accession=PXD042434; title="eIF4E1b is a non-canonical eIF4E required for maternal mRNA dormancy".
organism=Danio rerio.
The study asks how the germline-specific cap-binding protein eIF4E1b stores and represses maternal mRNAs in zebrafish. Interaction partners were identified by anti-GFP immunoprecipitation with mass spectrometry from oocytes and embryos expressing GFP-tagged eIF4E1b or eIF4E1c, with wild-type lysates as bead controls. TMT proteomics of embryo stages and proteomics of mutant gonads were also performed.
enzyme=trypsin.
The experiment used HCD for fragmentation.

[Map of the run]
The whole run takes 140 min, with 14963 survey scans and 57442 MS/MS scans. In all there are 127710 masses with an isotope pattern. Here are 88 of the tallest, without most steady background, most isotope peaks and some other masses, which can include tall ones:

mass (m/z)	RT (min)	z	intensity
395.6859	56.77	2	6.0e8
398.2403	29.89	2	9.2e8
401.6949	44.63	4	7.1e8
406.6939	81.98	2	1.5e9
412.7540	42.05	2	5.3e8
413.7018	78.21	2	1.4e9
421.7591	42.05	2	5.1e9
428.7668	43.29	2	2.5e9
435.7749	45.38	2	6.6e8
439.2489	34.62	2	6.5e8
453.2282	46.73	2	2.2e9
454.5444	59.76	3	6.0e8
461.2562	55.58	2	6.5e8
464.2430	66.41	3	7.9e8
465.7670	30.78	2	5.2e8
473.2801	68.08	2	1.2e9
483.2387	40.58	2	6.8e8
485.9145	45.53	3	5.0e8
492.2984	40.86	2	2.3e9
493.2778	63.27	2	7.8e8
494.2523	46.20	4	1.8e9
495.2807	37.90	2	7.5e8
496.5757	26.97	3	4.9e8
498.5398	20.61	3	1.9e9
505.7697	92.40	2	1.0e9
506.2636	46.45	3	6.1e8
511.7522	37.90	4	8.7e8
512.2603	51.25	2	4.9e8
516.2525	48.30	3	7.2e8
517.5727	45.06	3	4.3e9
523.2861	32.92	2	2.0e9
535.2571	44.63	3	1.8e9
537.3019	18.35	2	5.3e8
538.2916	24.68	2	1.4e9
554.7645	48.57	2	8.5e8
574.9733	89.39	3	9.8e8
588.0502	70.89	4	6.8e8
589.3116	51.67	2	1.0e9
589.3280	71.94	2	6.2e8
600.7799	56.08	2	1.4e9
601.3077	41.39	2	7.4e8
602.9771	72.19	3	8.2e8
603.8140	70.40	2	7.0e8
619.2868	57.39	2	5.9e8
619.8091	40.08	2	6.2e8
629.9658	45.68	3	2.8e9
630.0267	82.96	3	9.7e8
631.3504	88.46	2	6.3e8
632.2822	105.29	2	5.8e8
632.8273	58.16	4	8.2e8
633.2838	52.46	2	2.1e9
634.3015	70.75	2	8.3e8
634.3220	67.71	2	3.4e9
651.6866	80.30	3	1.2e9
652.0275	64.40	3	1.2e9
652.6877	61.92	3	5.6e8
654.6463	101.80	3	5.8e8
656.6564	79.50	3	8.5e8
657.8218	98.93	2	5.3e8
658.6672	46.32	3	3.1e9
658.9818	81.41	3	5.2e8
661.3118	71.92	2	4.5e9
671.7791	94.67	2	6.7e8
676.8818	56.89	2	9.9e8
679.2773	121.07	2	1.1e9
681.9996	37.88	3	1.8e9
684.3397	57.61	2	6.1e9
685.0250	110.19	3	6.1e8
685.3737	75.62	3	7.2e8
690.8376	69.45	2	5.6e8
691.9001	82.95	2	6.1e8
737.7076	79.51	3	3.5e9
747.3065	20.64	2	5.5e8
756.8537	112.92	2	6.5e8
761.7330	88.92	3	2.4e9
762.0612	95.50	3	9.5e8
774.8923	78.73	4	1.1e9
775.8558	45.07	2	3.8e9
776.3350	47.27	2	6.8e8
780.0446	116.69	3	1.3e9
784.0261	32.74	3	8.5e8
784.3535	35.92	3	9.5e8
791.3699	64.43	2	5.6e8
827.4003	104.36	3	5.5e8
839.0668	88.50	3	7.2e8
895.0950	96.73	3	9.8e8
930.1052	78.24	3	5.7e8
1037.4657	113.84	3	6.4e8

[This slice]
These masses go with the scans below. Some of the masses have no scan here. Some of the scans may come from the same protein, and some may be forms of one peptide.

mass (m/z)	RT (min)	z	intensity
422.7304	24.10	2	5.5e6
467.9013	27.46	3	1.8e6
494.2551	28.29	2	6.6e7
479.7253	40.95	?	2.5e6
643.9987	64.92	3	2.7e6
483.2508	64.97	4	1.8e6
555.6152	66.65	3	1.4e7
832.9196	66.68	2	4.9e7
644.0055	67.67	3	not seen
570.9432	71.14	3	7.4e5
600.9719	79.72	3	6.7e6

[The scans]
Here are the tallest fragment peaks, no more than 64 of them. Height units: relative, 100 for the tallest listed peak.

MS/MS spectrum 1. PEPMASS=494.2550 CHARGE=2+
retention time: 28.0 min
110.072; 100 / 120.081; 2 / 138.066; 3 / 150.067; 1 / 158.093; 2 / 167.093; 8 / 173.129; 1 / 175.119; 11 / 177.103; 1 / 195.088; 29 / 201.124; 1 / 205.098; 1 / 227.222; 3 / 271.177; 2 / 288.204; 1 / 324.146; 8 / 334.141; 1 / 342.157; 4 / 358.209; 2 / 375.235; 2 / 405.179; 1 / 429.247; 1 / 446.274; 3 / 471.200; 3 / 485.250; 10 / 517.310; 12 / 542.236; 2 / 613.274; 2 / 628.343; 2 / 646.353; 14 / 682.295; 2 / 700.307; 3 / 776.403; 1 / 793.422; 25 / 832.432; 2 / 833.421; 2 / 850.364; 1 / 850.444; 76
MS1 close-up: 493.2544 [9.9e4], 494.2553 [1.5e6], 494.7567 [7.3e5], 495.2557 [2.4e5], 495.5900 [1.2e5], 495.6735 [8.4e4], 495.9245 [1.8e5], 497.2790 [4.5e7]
ID: HGFEAASIR
Match confidence: high
Alternatives: none
Source protein: Myosin-10 isoform X1 (myh10, A0A8M3BA62)
Explained peaks:
mz,ion
110.07,immonium H
850.44,y8
195.09,b2
793.42,y7
646.35,y6
517.31,y5
175.12,y1
485.25,precursor-H2O²⁺
324.15,b3-H2O
167.09,a2
342.16,b3
446.27,y4
471.20,b4
700.31,b7
682.30,b7-H2O
271.18,y2-NH3
832.43,y8-H2O
158.09,y1-NH3
358.21,y3-NH3
628.34,y6-H2O
613.27,b6
833.42,y8-NH3
542.24,b5
375.24,y3
120.08,immonium F
201.12,int(SI)
334.14,int(GFE)
177.10,int(GF-CO)
776.40,y7-NH3
405.18,int(GFEA)
173.13,int(SI-CO)
288.20,y2
429.25,y4-NH3
205.10,int(GF)

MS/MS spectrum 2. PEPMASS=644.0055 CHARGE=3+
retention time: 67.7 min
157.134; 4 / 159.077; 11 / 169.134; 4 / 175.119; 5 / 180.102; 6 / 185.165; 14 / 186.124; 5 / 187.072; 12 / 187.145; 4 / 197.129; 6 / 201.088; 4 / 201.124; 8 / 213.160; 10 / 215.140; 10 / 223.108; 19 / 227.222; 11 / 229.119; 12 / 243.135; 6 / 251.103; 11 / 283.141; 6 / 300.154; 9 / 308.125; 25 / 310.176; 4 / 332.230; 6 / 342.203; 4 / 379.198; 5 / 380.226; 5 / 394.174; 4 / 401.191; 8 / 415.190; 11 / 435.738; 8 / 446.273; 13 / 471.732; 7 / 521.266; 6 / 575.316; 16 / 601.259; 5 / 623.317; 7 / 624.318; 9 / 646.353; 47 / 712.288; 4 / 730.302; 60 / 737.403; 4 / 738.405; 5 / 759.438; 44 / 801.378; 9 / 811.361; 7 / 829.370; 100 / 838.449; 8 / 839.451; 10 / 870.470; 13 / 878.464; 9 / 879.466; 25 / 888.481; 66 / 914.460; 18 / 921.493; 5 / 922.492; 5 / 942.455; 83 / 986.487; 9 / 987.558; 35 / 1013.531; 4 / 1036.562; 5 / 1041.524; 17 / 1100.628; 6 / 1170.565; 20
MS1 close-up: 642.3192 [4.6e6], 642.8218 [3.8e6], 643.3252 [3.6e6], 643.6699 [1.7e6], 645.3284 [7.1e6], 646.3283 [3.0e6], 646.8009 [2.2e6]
ID: EERGEEVLVELAENGKK via the M+1 peak
Match confidence: high
Alternatives: none
Source protein: Myosin-10 isoform X1 (myh10, A0A8M3BA62)
Explained peaks:
mz,ion
829.37,b7
942.46,b8
888.48,y8
730.30,b6
646.35,y6
759.44,y7
987.56,y9
1170.57,b10
914.46,a8
1041.52,b9
575.32,y5
185.17,int(VL-CO)
870.47,y8-H2O
446.27,y4
229.12,int(EV)
187.07,int(GE)
159.08,int(GE-CO)
215.14,int(EL-CO)
213.16,int(VL)
801.38,a7
435.74,y8-H2O²⁺
201.12,int(EV-CO)
471.73,b8²⁺
811.36,b7-H2O
1100.63,y10
332.23,y3
521.27,b9²⁺
243.14,int(EL)
186.12,int(GK)
380.23,y7²⁺
601.26,b5
342.20,int(EVL)
1013.53,a9
201.09,int(AE)
712.29,b6-H2O

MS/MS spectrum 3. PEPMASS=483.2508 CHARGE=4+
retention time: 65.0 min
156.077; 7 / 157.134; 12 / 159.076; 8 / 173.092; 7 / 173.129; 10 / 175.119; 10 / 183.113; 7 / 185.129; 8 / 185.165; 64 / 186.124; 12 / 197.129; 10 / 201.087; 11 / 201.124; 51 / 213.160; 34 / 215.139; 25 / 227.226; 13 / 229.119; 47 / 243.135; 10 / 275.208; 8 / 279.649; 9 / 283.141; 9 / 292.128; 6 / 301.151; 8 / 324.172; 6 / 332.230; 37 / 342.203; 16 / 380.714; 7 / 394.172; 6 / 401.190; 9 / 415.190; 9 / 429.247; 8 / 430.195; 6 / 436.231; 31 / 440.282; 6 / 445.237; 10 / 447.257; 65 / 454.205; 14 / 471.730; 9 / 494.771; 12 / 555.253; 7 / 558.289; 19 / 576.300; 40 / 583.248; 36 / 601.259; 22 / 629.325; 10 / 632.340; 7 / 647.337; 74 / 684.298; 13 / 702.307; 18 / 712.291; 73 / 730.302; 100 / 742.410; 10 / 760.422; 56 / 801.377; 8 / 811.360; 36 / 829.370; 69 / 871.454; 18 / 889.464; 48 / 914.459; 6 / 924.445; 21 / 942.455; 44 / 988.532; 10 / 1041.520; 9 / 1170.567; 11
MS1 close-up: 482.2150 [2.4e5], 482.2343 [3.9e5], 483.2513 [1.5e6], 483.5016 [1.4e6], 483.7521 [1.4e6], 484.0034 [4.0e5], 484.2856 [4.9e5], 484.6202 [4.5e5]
ID: EERGEEVLVELAEN[Deamidated]GKK
Match confidence: high
Alternatives: none
Source protein: Myosin-10 isoform X1 (myh10, A0A8M3BA62)
Explained peaks:
mz,ion
730.30,b6
647.34,y6
712.29,b6-H2O
829.37,b7
447.26,y4
185.17,int(VL-CO)
760.42,y7
201.12,int(EV-CO)
889.46,y8
229.12,int(EV)
942.46,b8
576.30,y5
332.23,y3
811.36,b7-H2O
583.25,b5-H2O
213.16,int(VL)
436.23,y8-H2O²⁺
215.14,int(EL-CO)
601.26,b5
924.45,b8-H2O
558.29,y5-H2O
702.31,a6
871.45,y8-H2O
342.20,int(EVL)
454.21,b4-H2O
186.12,int(GK)
157.13,int(LA-CO)
494.77,y9²⁺
1170.57,b10
201.09,int(AE)
629.33,y6-H2O
742.41,y7-H2O
988.53,y9
445.24,y8²⁺
243.14,int(EL)
415.19,b3
1041.52,b9
279.65,y5-H2O²⁺
471.73,b8²⁺
301.15,int(N[Deamidated]GK)
185.13,int(LA)
801.38,a7
275.21,y2
429.25,y4-H2O
380.71,y7²⁺
173.09,int(AE-CO)
430.20,int(EN[Deamidated]GK)
914.46,a8
324.17,y6²⁺
292.13,b5-H2O²⁺

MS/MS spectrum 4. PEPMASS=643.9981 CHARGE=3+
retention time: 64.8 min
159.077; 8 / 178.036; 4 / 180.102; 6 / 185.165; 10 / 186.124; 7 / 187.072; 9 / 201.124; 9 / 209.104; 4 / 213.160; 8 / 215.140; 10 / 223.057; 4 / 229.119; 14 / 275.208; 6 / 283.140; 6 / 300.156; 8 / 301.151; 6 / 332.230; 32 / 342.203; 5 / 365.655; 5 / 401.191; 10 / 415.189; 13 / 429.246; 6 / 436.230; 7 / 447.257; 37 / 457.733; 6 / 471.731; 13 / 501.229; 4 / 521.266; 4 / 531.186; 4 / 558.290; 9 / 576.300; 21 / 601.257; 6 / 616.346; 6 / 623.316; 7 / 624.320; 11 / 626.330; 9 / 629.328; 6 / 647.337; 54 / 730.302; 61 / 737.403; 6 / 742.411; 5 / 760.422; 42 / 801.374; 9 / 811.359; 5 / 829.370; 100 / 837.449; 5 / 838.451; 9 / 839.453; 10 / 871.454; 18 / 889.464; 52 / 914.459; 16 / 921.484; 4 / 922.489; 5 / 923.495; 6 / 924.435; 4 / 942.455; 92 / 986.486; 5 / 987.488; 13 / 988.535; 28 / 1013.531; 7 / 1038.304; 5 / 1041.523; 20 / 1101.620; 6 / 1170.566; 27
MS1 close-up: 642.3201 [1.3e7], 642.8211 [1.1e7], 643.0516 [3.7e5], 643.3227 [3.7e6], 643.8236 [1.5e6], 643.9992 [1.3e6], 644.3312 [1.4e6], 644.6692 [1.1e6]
Same neutral mass as scan 3, at another charge and at about the same time. The peaks in common include scan 3's y2, y3, y4, y5, y6, y7, y8 and y9.
ID: EERGEEVLVELAEN[Deamidated]GKK
Match confidence: high
Alternatives: none
Source protein: Myosin-10 isoform X1 (myh10, A0A8M3BA62)
Explained peaks:
mz,ion
829.37,b7
942.46,b8
730.30,b6
647.34,y6
889.46,y8
760.42,y7
447.26,y4
332.23,y3
988.54,y9
1170.57,b10
576.30,y5
1041.52,b9
871.45,y8-H2O
914.46,a8
229.12,int(EV)
471.73,b8²⁺
185.17,int(VL-CO)
801.37,a7
187.07,int(GE)
558.29,y5-H2O
201.12,int(EV-CO)
213.16,int(VL)
159.08,int(GE-CO)
186.12,int(GK)
436.23,y8-H2O²⁺
1013.53,a9
275.21,y2
629.33,y6-H2O
1101.62,y10
601.26,b5
301.15,int(N[Deamidated]GK)
429.25,y4-H2O
365.66,b6²⁺
811.36,b7-H2O
742.41,y7-H2O
342.20,int(EVL)
521.27,b9²⁺
924.44,b8-H2O

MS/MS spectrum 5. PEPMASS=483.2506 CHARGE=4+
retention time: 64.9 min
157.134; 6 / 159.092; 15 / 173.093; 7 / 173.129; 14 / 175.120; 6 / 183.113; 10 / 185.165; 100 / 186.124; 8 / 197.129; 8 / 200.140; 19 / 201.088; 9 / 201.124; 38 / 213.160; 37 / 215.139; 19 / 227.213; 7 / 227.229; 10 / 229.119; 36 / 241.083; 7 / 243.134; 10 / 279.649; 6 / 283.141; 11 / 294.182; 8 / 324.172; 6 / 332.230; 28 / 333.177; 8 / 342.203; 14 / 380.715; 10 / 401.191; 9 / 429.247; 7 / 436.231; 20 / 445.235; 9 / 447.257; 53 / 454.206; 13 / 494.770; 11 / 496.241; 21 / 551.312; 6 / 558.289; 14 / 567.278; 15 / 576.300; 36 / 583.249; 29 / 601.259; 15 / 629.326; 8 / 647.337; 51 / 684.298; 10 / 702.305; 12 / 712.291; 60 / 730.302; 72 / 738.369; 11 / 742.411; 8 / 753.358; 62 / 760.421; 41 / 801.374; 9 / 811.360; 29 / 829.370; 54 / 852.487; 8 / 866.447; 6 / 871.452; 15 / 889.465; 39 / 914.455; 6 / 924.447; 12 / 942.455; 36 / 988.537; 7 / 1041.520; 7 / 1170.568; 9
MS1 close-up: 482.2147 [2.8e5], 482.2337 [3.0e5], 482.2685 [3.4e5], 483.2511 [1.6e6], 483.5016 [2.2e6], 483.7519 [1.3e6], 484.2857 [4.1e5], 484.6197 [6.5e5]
Same precursor as scan 3 and at about the same time. Recurring here: that scan's y6, y6²⁺, y7, y7²⁺, y8, y8²⁺, y9 and y9²⁺.
ID: EERGEEVLVELAEN[Deamidated]GKK
Match confidence: high
Alternatives: none
Source protein: Myosin-10 isoform X1 (myh10, A0A8M3BA62)
Explained peaks:
mz,ion
185.17,int(VL-CO)
730.30,b6
712.29,b6-H2O
829.37,b7
447.26,y4
647.34,y6
760.42,y7
889.47,y8
201.12,int(EV-CO)
213.16,int(VL)
576.30,y5
229.12,int(EV)
942.46,b8
583.25,b5-H2O
811.36,b7-H2O
332.23,y3
436.23,y8-H2O²⁺
215.14,int(EL-CO)
601.26,b5
871.45,y8-H2O
342.20,int(EVL)
558.29,y5-H2O
454.21,b4-H2O
702.31,a6
924.45,b8-H2O
494.77,y9²⁺
243.13,int(EL)
380.72,y7²⁺
201.09,int(AE)
1170.57,b10
801.37,a7
445.24,y8²⁺
186.12,int(GK)
742.41,y7-H2O
629.33,y6-H2O
173.09,int(AE-CO)
988.54,y9
241.08,b2-H2O
1041.52,b9
429.25,y4-H2O
279.65,y5-H2O²⁺
914.46,a8
551.31,y10²⁺
324.17,y6²⁺

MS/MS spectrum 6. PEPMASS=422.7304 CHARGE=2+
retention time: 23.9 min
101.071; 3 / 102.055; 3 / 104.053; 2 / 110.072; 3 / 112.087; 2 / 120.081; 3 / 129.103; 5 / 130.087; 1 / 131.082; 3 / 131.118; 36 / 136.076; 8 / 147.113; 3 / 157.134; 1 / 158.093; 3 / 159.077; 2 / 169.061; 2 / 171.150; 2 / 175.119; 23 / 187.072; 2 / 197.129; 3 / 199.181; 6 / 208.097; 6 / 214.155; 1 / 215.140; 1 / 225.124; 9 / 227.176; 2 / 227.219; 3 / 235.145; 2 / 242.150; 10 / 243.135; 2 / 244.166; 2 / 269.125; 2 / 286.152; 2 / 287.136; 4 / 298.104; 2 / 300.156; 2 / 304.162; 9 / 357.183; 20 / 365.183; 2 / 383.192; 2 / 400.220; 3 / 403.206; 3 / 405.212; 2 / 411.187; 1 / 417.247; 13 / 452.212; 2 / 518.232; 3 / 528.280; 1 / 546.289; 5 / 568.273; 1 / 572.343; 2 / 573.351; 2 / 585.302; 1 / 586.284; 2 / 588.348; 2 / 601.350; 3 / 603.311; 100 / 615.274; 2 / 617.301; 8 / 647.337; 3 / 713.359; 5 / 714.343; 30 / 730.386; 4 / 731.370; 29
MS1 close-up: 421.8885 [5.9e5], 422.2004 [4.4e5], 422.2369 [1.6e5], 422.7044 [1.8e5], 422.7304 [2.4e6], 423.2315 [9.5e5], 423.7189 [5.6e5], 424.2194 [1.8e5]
ID: LQGELER
Match confidence: high
Alternatives: none
Source protein: a variant or close relative of Myosin-10 isoform X1 (myh10, A0A8M3BA62)
Explained peaks:
mz,ion
603.31,y5
714.34,y6-NH3
731.37,y6
175.12,y1
357.18,y6-H2O²⁺
417.25,y3
242.15,b2
225.12,b2-NH3
304.16,y2
546.29,y4
713.36,y6-H2O
287.14,y2-NH3
400.22,y3-NH3
101.07,immonium Q
102.06,immonium E
158.09,y1-NH3
159.08,int(GE-CO)
187.07,int(GE)
169.06,int(GE-H2O)
243.14,int(EL)
586.28,y5-NH3
300.16,int(GEL)
112.09,immonium R-NH3
286.15,y2-H2O
214.16,a2
528.28,y4-H2O
411.19,b4-NH3
215.14,int(EL-CO)
585.30,y5-H2O

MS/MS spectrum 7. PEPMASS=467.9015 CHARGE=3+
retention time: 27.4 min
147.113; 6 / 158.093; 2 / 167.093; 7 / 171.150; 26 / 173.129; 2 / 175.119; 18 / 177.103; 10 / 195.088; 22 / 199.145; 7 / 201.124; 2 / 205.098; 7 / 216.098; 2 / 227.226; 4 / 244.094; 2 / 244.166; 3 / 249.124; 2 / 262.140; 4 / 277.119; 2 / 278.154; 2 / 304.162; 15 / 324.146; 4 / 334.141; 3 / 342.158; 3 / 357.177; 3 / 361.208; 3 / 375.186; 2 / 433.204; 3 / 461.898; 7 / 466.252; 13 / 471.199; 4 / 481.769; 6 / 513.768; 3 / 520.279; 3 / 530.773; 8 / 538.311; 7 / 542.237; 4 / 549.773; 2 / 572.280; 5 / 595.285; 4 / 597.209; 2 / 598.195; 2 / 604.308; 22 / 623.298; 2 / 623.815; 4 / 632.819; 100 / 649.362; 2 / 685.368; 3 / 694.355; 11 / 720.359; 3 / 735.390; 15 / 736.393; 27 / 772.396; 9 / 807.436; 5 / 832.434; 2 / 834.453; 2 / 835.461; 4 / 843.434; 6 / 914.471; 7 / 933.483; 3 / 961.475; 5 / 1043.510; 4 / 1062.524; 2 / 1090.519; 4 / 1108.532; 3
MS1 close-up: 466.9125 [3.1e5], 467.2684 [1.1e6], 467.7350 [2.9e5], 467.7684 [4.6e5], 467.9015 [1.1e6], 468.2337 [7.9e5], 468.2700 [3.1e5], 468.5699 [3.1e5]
Compared with scan 1, this peptide measures about 414.19 Da heavier. The peaks in common include that scan's b2, b3, b4, b5 and y1.
ID: HGFEAASIREER
Match confidence: high
Alternatives: none
Source protein: Myosin-10 isoform X1 (myh10, A0A8M3BA62)
Explained peaks:
mz,ion
632.82,y11²⁺
604.31,y10²⁺
195.09,b2
175.12,y1
304.16,y2
466.25,y8²⁺
177.10,int(GF-CO)
772.40,y6-NH3
530.77,y9²⁺
205.10,int(GF)
914.47,y8-NH3
167.09,a2
461.90,precursor-H2O³⁺
843.43,y7-NH3
572.28,y4-NH3
324.15,b3-H2O
542.24,b5
623.82,y11-H2O²⁺
1043.51,y9-NH3
471.20,b4
685.37,y5-NH3
433.20,y3
334.14,int(GFE)
342.16,b3
277.12,int(FE)
549.77,b10²⁺
249.12,int(FE-CO)
173.13,int(SI-CO)
158.09,y1-NH3
201.12,int(SI)

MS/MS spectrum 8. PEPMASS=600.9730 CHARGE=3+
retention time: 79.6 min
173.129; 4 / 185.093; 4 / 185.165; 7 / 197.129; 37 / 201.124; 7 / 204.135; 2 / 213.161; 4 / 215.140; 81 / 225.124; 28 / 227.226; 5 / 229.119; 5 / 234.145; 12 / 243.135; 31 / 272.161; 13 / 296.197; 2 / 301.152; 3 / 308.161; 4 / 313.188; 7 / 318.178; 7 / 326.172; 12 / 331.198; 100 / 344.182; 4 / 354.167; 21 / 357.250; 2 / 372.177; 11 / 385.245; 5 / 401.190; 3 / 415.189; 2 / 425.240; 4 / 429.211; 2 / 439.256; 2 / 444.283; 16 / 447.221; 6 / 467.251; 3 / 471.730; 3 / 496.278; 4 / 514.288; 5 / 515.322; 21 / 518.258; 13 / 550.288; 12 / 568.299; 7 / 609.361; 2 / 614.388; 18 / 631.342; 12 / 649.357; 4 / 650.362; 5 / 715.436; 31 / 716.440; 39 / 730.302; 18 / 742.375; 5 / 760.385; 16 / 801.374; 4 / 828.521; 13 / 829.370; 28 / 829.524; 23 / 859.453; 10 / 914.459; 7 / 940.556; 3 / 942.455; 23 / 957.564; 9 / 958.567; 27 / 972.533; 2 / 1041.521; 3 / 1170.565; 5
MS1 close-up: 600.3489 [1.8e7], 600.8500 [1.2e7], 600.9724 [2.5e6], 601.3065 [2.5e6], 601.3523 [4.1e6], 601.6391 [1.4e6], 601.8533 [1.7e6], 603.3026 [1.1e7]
Against scan 4, the neutral mass is about 129.08 Da lighter. Shared peaks include that scan's b6, b7, b8, b8²⁺, b9 and b10. Shifted by that mass: that scan's y4 to 318.18 (y3 here), y5 to 447.22 (y4 here), y6 to 518.26 (y5 here), y7 to 631.34 (y6 here), y8 to 760.39 (y7 here).
ID: EERGEEVLVELAENGK
Match confidence: high
Alternatives: none
Source protein: Myosin-10 isoform X1 (myh10, A0A8M3BA62)
Explained peaks:
mz,ion
829.37,b7
942.46,b8
730.30,b6
760.39,y7
518.26,y5
631.34,y6
859.45,y8
318.18,y3
914.46,a8
447.22,y4
1170.57,b10
742.38,b13²⁺
801.37,a7
1041.52,b9
301.15,y3-NH3
471.73,b8²⁺
972.53,y9
204.14,y2
429.21,y4-H2O
Probable co-eluting peptide: ELELTVALPSK, 2+, precursor 600.35. Ions: y2 234.15, b2 243.14, y3 331.20, b3 372.18, y4 444.28, y5 515.32, y6 614.39, y7 715.44, y8 828.52, y9 957.56

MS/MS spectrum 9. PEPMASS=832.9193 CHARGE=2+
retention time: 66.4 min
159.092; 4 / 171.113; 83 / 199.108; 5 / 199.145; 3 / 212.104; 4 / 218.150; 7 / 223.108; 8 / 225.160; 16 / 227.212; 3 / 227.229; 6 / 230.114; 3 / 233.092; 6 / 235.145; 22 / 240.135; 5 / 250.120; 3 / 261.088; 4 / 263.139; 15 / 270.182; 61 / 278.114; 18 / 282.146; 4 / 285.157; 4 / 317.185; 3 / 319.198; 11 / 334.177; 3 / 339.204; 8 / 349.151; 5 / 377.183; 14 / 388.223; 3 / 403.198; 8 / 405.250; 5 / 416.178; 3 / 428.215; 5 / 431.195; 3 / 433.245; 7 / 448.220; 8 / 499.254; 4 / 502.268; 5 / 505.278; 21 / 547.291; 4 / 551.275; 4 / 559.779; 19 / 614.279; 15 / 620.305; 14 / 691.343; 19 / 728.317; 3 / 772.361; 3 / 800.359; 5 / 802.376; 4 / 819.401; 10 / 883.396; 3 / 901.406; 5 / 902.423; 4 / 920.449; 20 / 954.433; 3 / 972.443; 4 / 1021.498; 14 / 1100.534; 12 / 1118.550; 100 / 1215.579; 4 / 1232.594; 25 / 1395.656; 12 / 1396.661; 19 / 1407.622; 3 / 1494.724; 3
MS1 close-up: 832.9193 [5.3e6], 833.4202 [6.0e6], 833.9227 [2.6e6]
ID: AVVYNPTTQADWTAK
Match confidence: high
Alternatives: none
Source protein: Myosin-10 isoform X1 (myh10, A0A8M3BA62)
Explained peaks:
mz,ion
1118.55,y10
171.11,b2
270.18,b3
1232.59,y11
235.15,int(VY-CO)
505.28,y4
920.45,y8
1396.66,y12 13C
691.34,y6
559.78,y10²⁺
278.11,int(YN)
614.28,int(PTTQAD)
263.14,int(VY)
1021.50,y9
620.31,y5
377.18,int(VYN)
1395.66,y12
1100.53,y10-H2O
319.20,y3
819.40,y7
218.15,y2
433.25,b4
405.25,a4
199.11,int(PT)
428.22,int(PTTQ)
212.10,int(NP)
802.38,y7-NH3
499.25,int(PTTQA)
159.09,immonium W
547.29,b5
250.12,int(YN-CO)
416.18,int(TQAD)
230.11,int(TQ)
1494.72,y13
199.15,int(VV)

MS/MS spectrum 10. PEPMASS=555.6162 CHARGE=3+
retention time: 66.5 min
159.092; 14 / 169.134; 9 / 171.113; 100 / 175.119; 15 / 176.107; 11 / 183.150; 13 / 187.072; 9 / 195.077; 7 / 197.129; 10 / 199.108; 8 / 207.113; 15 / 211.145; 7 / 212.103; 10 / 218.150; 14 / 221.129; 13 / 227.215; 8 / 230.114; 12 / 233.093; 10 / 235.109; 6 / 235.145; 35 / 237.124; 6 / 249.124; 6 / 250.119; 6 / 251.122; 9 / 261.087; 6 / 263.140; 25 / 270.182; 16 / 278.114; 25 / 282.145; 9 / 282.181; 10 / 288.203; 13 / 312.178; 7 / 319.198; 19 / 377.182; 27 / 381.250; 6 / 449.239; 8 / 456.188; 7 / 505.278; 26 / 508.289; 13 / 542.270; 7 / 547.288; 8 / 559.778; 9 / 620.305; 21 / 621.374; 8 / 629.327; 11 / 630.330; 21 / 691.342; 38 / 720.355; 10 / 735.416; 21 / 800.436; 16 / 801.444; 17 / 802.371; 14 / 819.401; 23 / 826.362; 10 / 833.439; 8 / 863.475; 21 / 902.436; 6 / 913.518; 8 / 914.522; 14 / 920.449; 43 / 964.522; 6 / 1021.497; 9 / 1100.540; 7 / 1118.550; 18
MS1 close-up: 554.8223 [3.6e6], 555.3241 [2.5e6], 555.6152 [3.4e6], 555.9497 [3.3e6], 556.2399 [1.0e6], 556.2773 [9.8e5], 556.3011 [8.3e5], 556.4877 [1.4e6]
The same neutral mass as scan 9, at another charge and at about the same time. The peaks in common include that scan's y4, y5, y6, y7, y8, y9, y10 and y10²⁺.
ID: AVVYNPTTQADWTAK
Match confidence: high
Alternatives: none
Source protein: Myosin-10 isoform X1 (myh10, A0A8M3BA62)
Explained peaks:
mz,ion
171.11,b2
920.45,y8
691.34,y6
235.15,int(VY-CO)
377.18,int(VYN)
505.28,y4
278.11,int(YN)
263.14,int(VY)
819.40,y7
620.31,y5
319.20,y3
1118.55,y10
270.18,b3
218.15,y2
802.37,y7-NH3
159.09,immonium W
230.11,int(TQ)
212.10,int(NP)
559.78,y10²⁺
1021.50,y9
187.07,int(AD)
547.29,b5
199.11,int(PT)
1100.54,y10-H2O
902.44,y8-H2O
250.12,int(YN-CO)

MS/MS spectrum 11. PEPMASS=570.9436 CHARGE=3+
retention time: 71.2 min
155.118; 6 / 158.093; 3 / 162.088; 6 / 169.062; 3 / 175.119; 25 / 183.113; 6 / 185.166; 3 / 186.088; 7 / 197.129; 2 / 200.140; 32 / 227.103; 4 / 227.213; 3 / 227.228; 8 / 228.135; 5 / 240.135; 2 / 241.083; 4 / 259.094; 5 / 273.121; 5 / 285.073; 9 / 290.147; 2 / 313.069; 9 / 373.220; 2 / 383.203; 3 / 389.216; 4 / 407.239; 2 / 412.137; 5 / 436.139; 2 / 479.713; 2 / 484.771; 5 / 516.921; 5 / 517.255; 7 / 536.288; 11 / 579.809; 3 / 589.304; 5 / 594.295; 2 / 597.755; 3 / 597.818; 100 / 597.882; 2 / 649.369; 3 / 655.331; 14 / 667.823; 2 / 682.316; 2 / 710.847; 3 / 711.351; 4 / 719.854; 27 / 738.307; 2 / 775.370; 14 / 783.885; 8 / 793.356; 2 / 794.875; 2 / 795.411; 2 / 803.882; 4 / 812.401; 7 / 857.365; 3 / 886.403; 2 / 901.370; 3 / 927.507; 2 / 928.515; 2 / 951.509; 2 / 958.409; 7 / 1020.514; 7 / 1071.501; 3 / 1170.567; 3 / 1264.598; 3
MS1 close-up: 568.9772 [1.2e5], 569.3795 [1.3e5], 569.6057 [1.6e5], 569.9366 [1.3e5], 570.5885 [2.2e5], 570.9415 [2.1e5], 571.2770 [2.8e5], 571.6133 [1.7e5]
ID: SGQEDPERYLFVDR
Match confidence: high
Alternatives: none
Source protein: Myosin-10 isoform X1 (myh10, A0A8M3BA62)
Explained peaks:
mz,ion
597.82,y9²⁺
719.85,y11²⁺
175.12,y1
775.37,y12-NH3²⁺
655.33,y10²⁺
536.29,y4
783.89,y12²⁺
812.40,y13²⁺
186.09,int(GQ)
273.12,b3
589.30,y9-NH3²⁺
484.77,y7²⁺
803.88,y13-NH3²⁺
227.10,int(PE)
711.35,y11-H2O²⁺ 13C
389.22,y3
383.20,int(PER)
710.85,y11-H2O²⁺
649.37,y5
158.09,y1-NH3
290.15,y2
795.41,y6-NH3
951.51,y7-NH3

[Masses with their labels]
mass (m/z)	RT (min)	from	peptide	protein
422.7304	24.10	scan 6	LQGELER	a variant or close relative of myh10
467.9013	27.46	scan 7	HGFEAASIREER	myh10
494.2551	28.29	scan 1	HGFEAASIR	myh10
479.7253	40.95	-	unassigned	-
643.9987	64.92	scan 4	EERGEEVLVELAEN[Deamidated]GKK	myh10
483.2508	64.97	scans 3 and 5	EERGEEVLVELAEN[Deamidated]GKK	myh10
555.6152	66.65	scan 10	AVVYNPTTQADWTAK	myh10
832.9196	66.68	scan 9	AVVYNPTTQADWTAK	myh10
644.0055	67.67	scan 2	EERGEEVLVELAENGKK via the M+1 peak	myh10
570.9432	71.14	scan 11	SGQEDPERYLFVDR	myh10
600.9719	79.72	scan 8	EERGEEVLVELAENGK	myh10

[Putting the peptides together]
- Scans 1, 2, 3, 4, 5, 6, 7, 8, 9, 10 and 11: 7 peptides of Myosin-10 isoform X1 (myh10, A0A8M3BA62) or of its close relatives.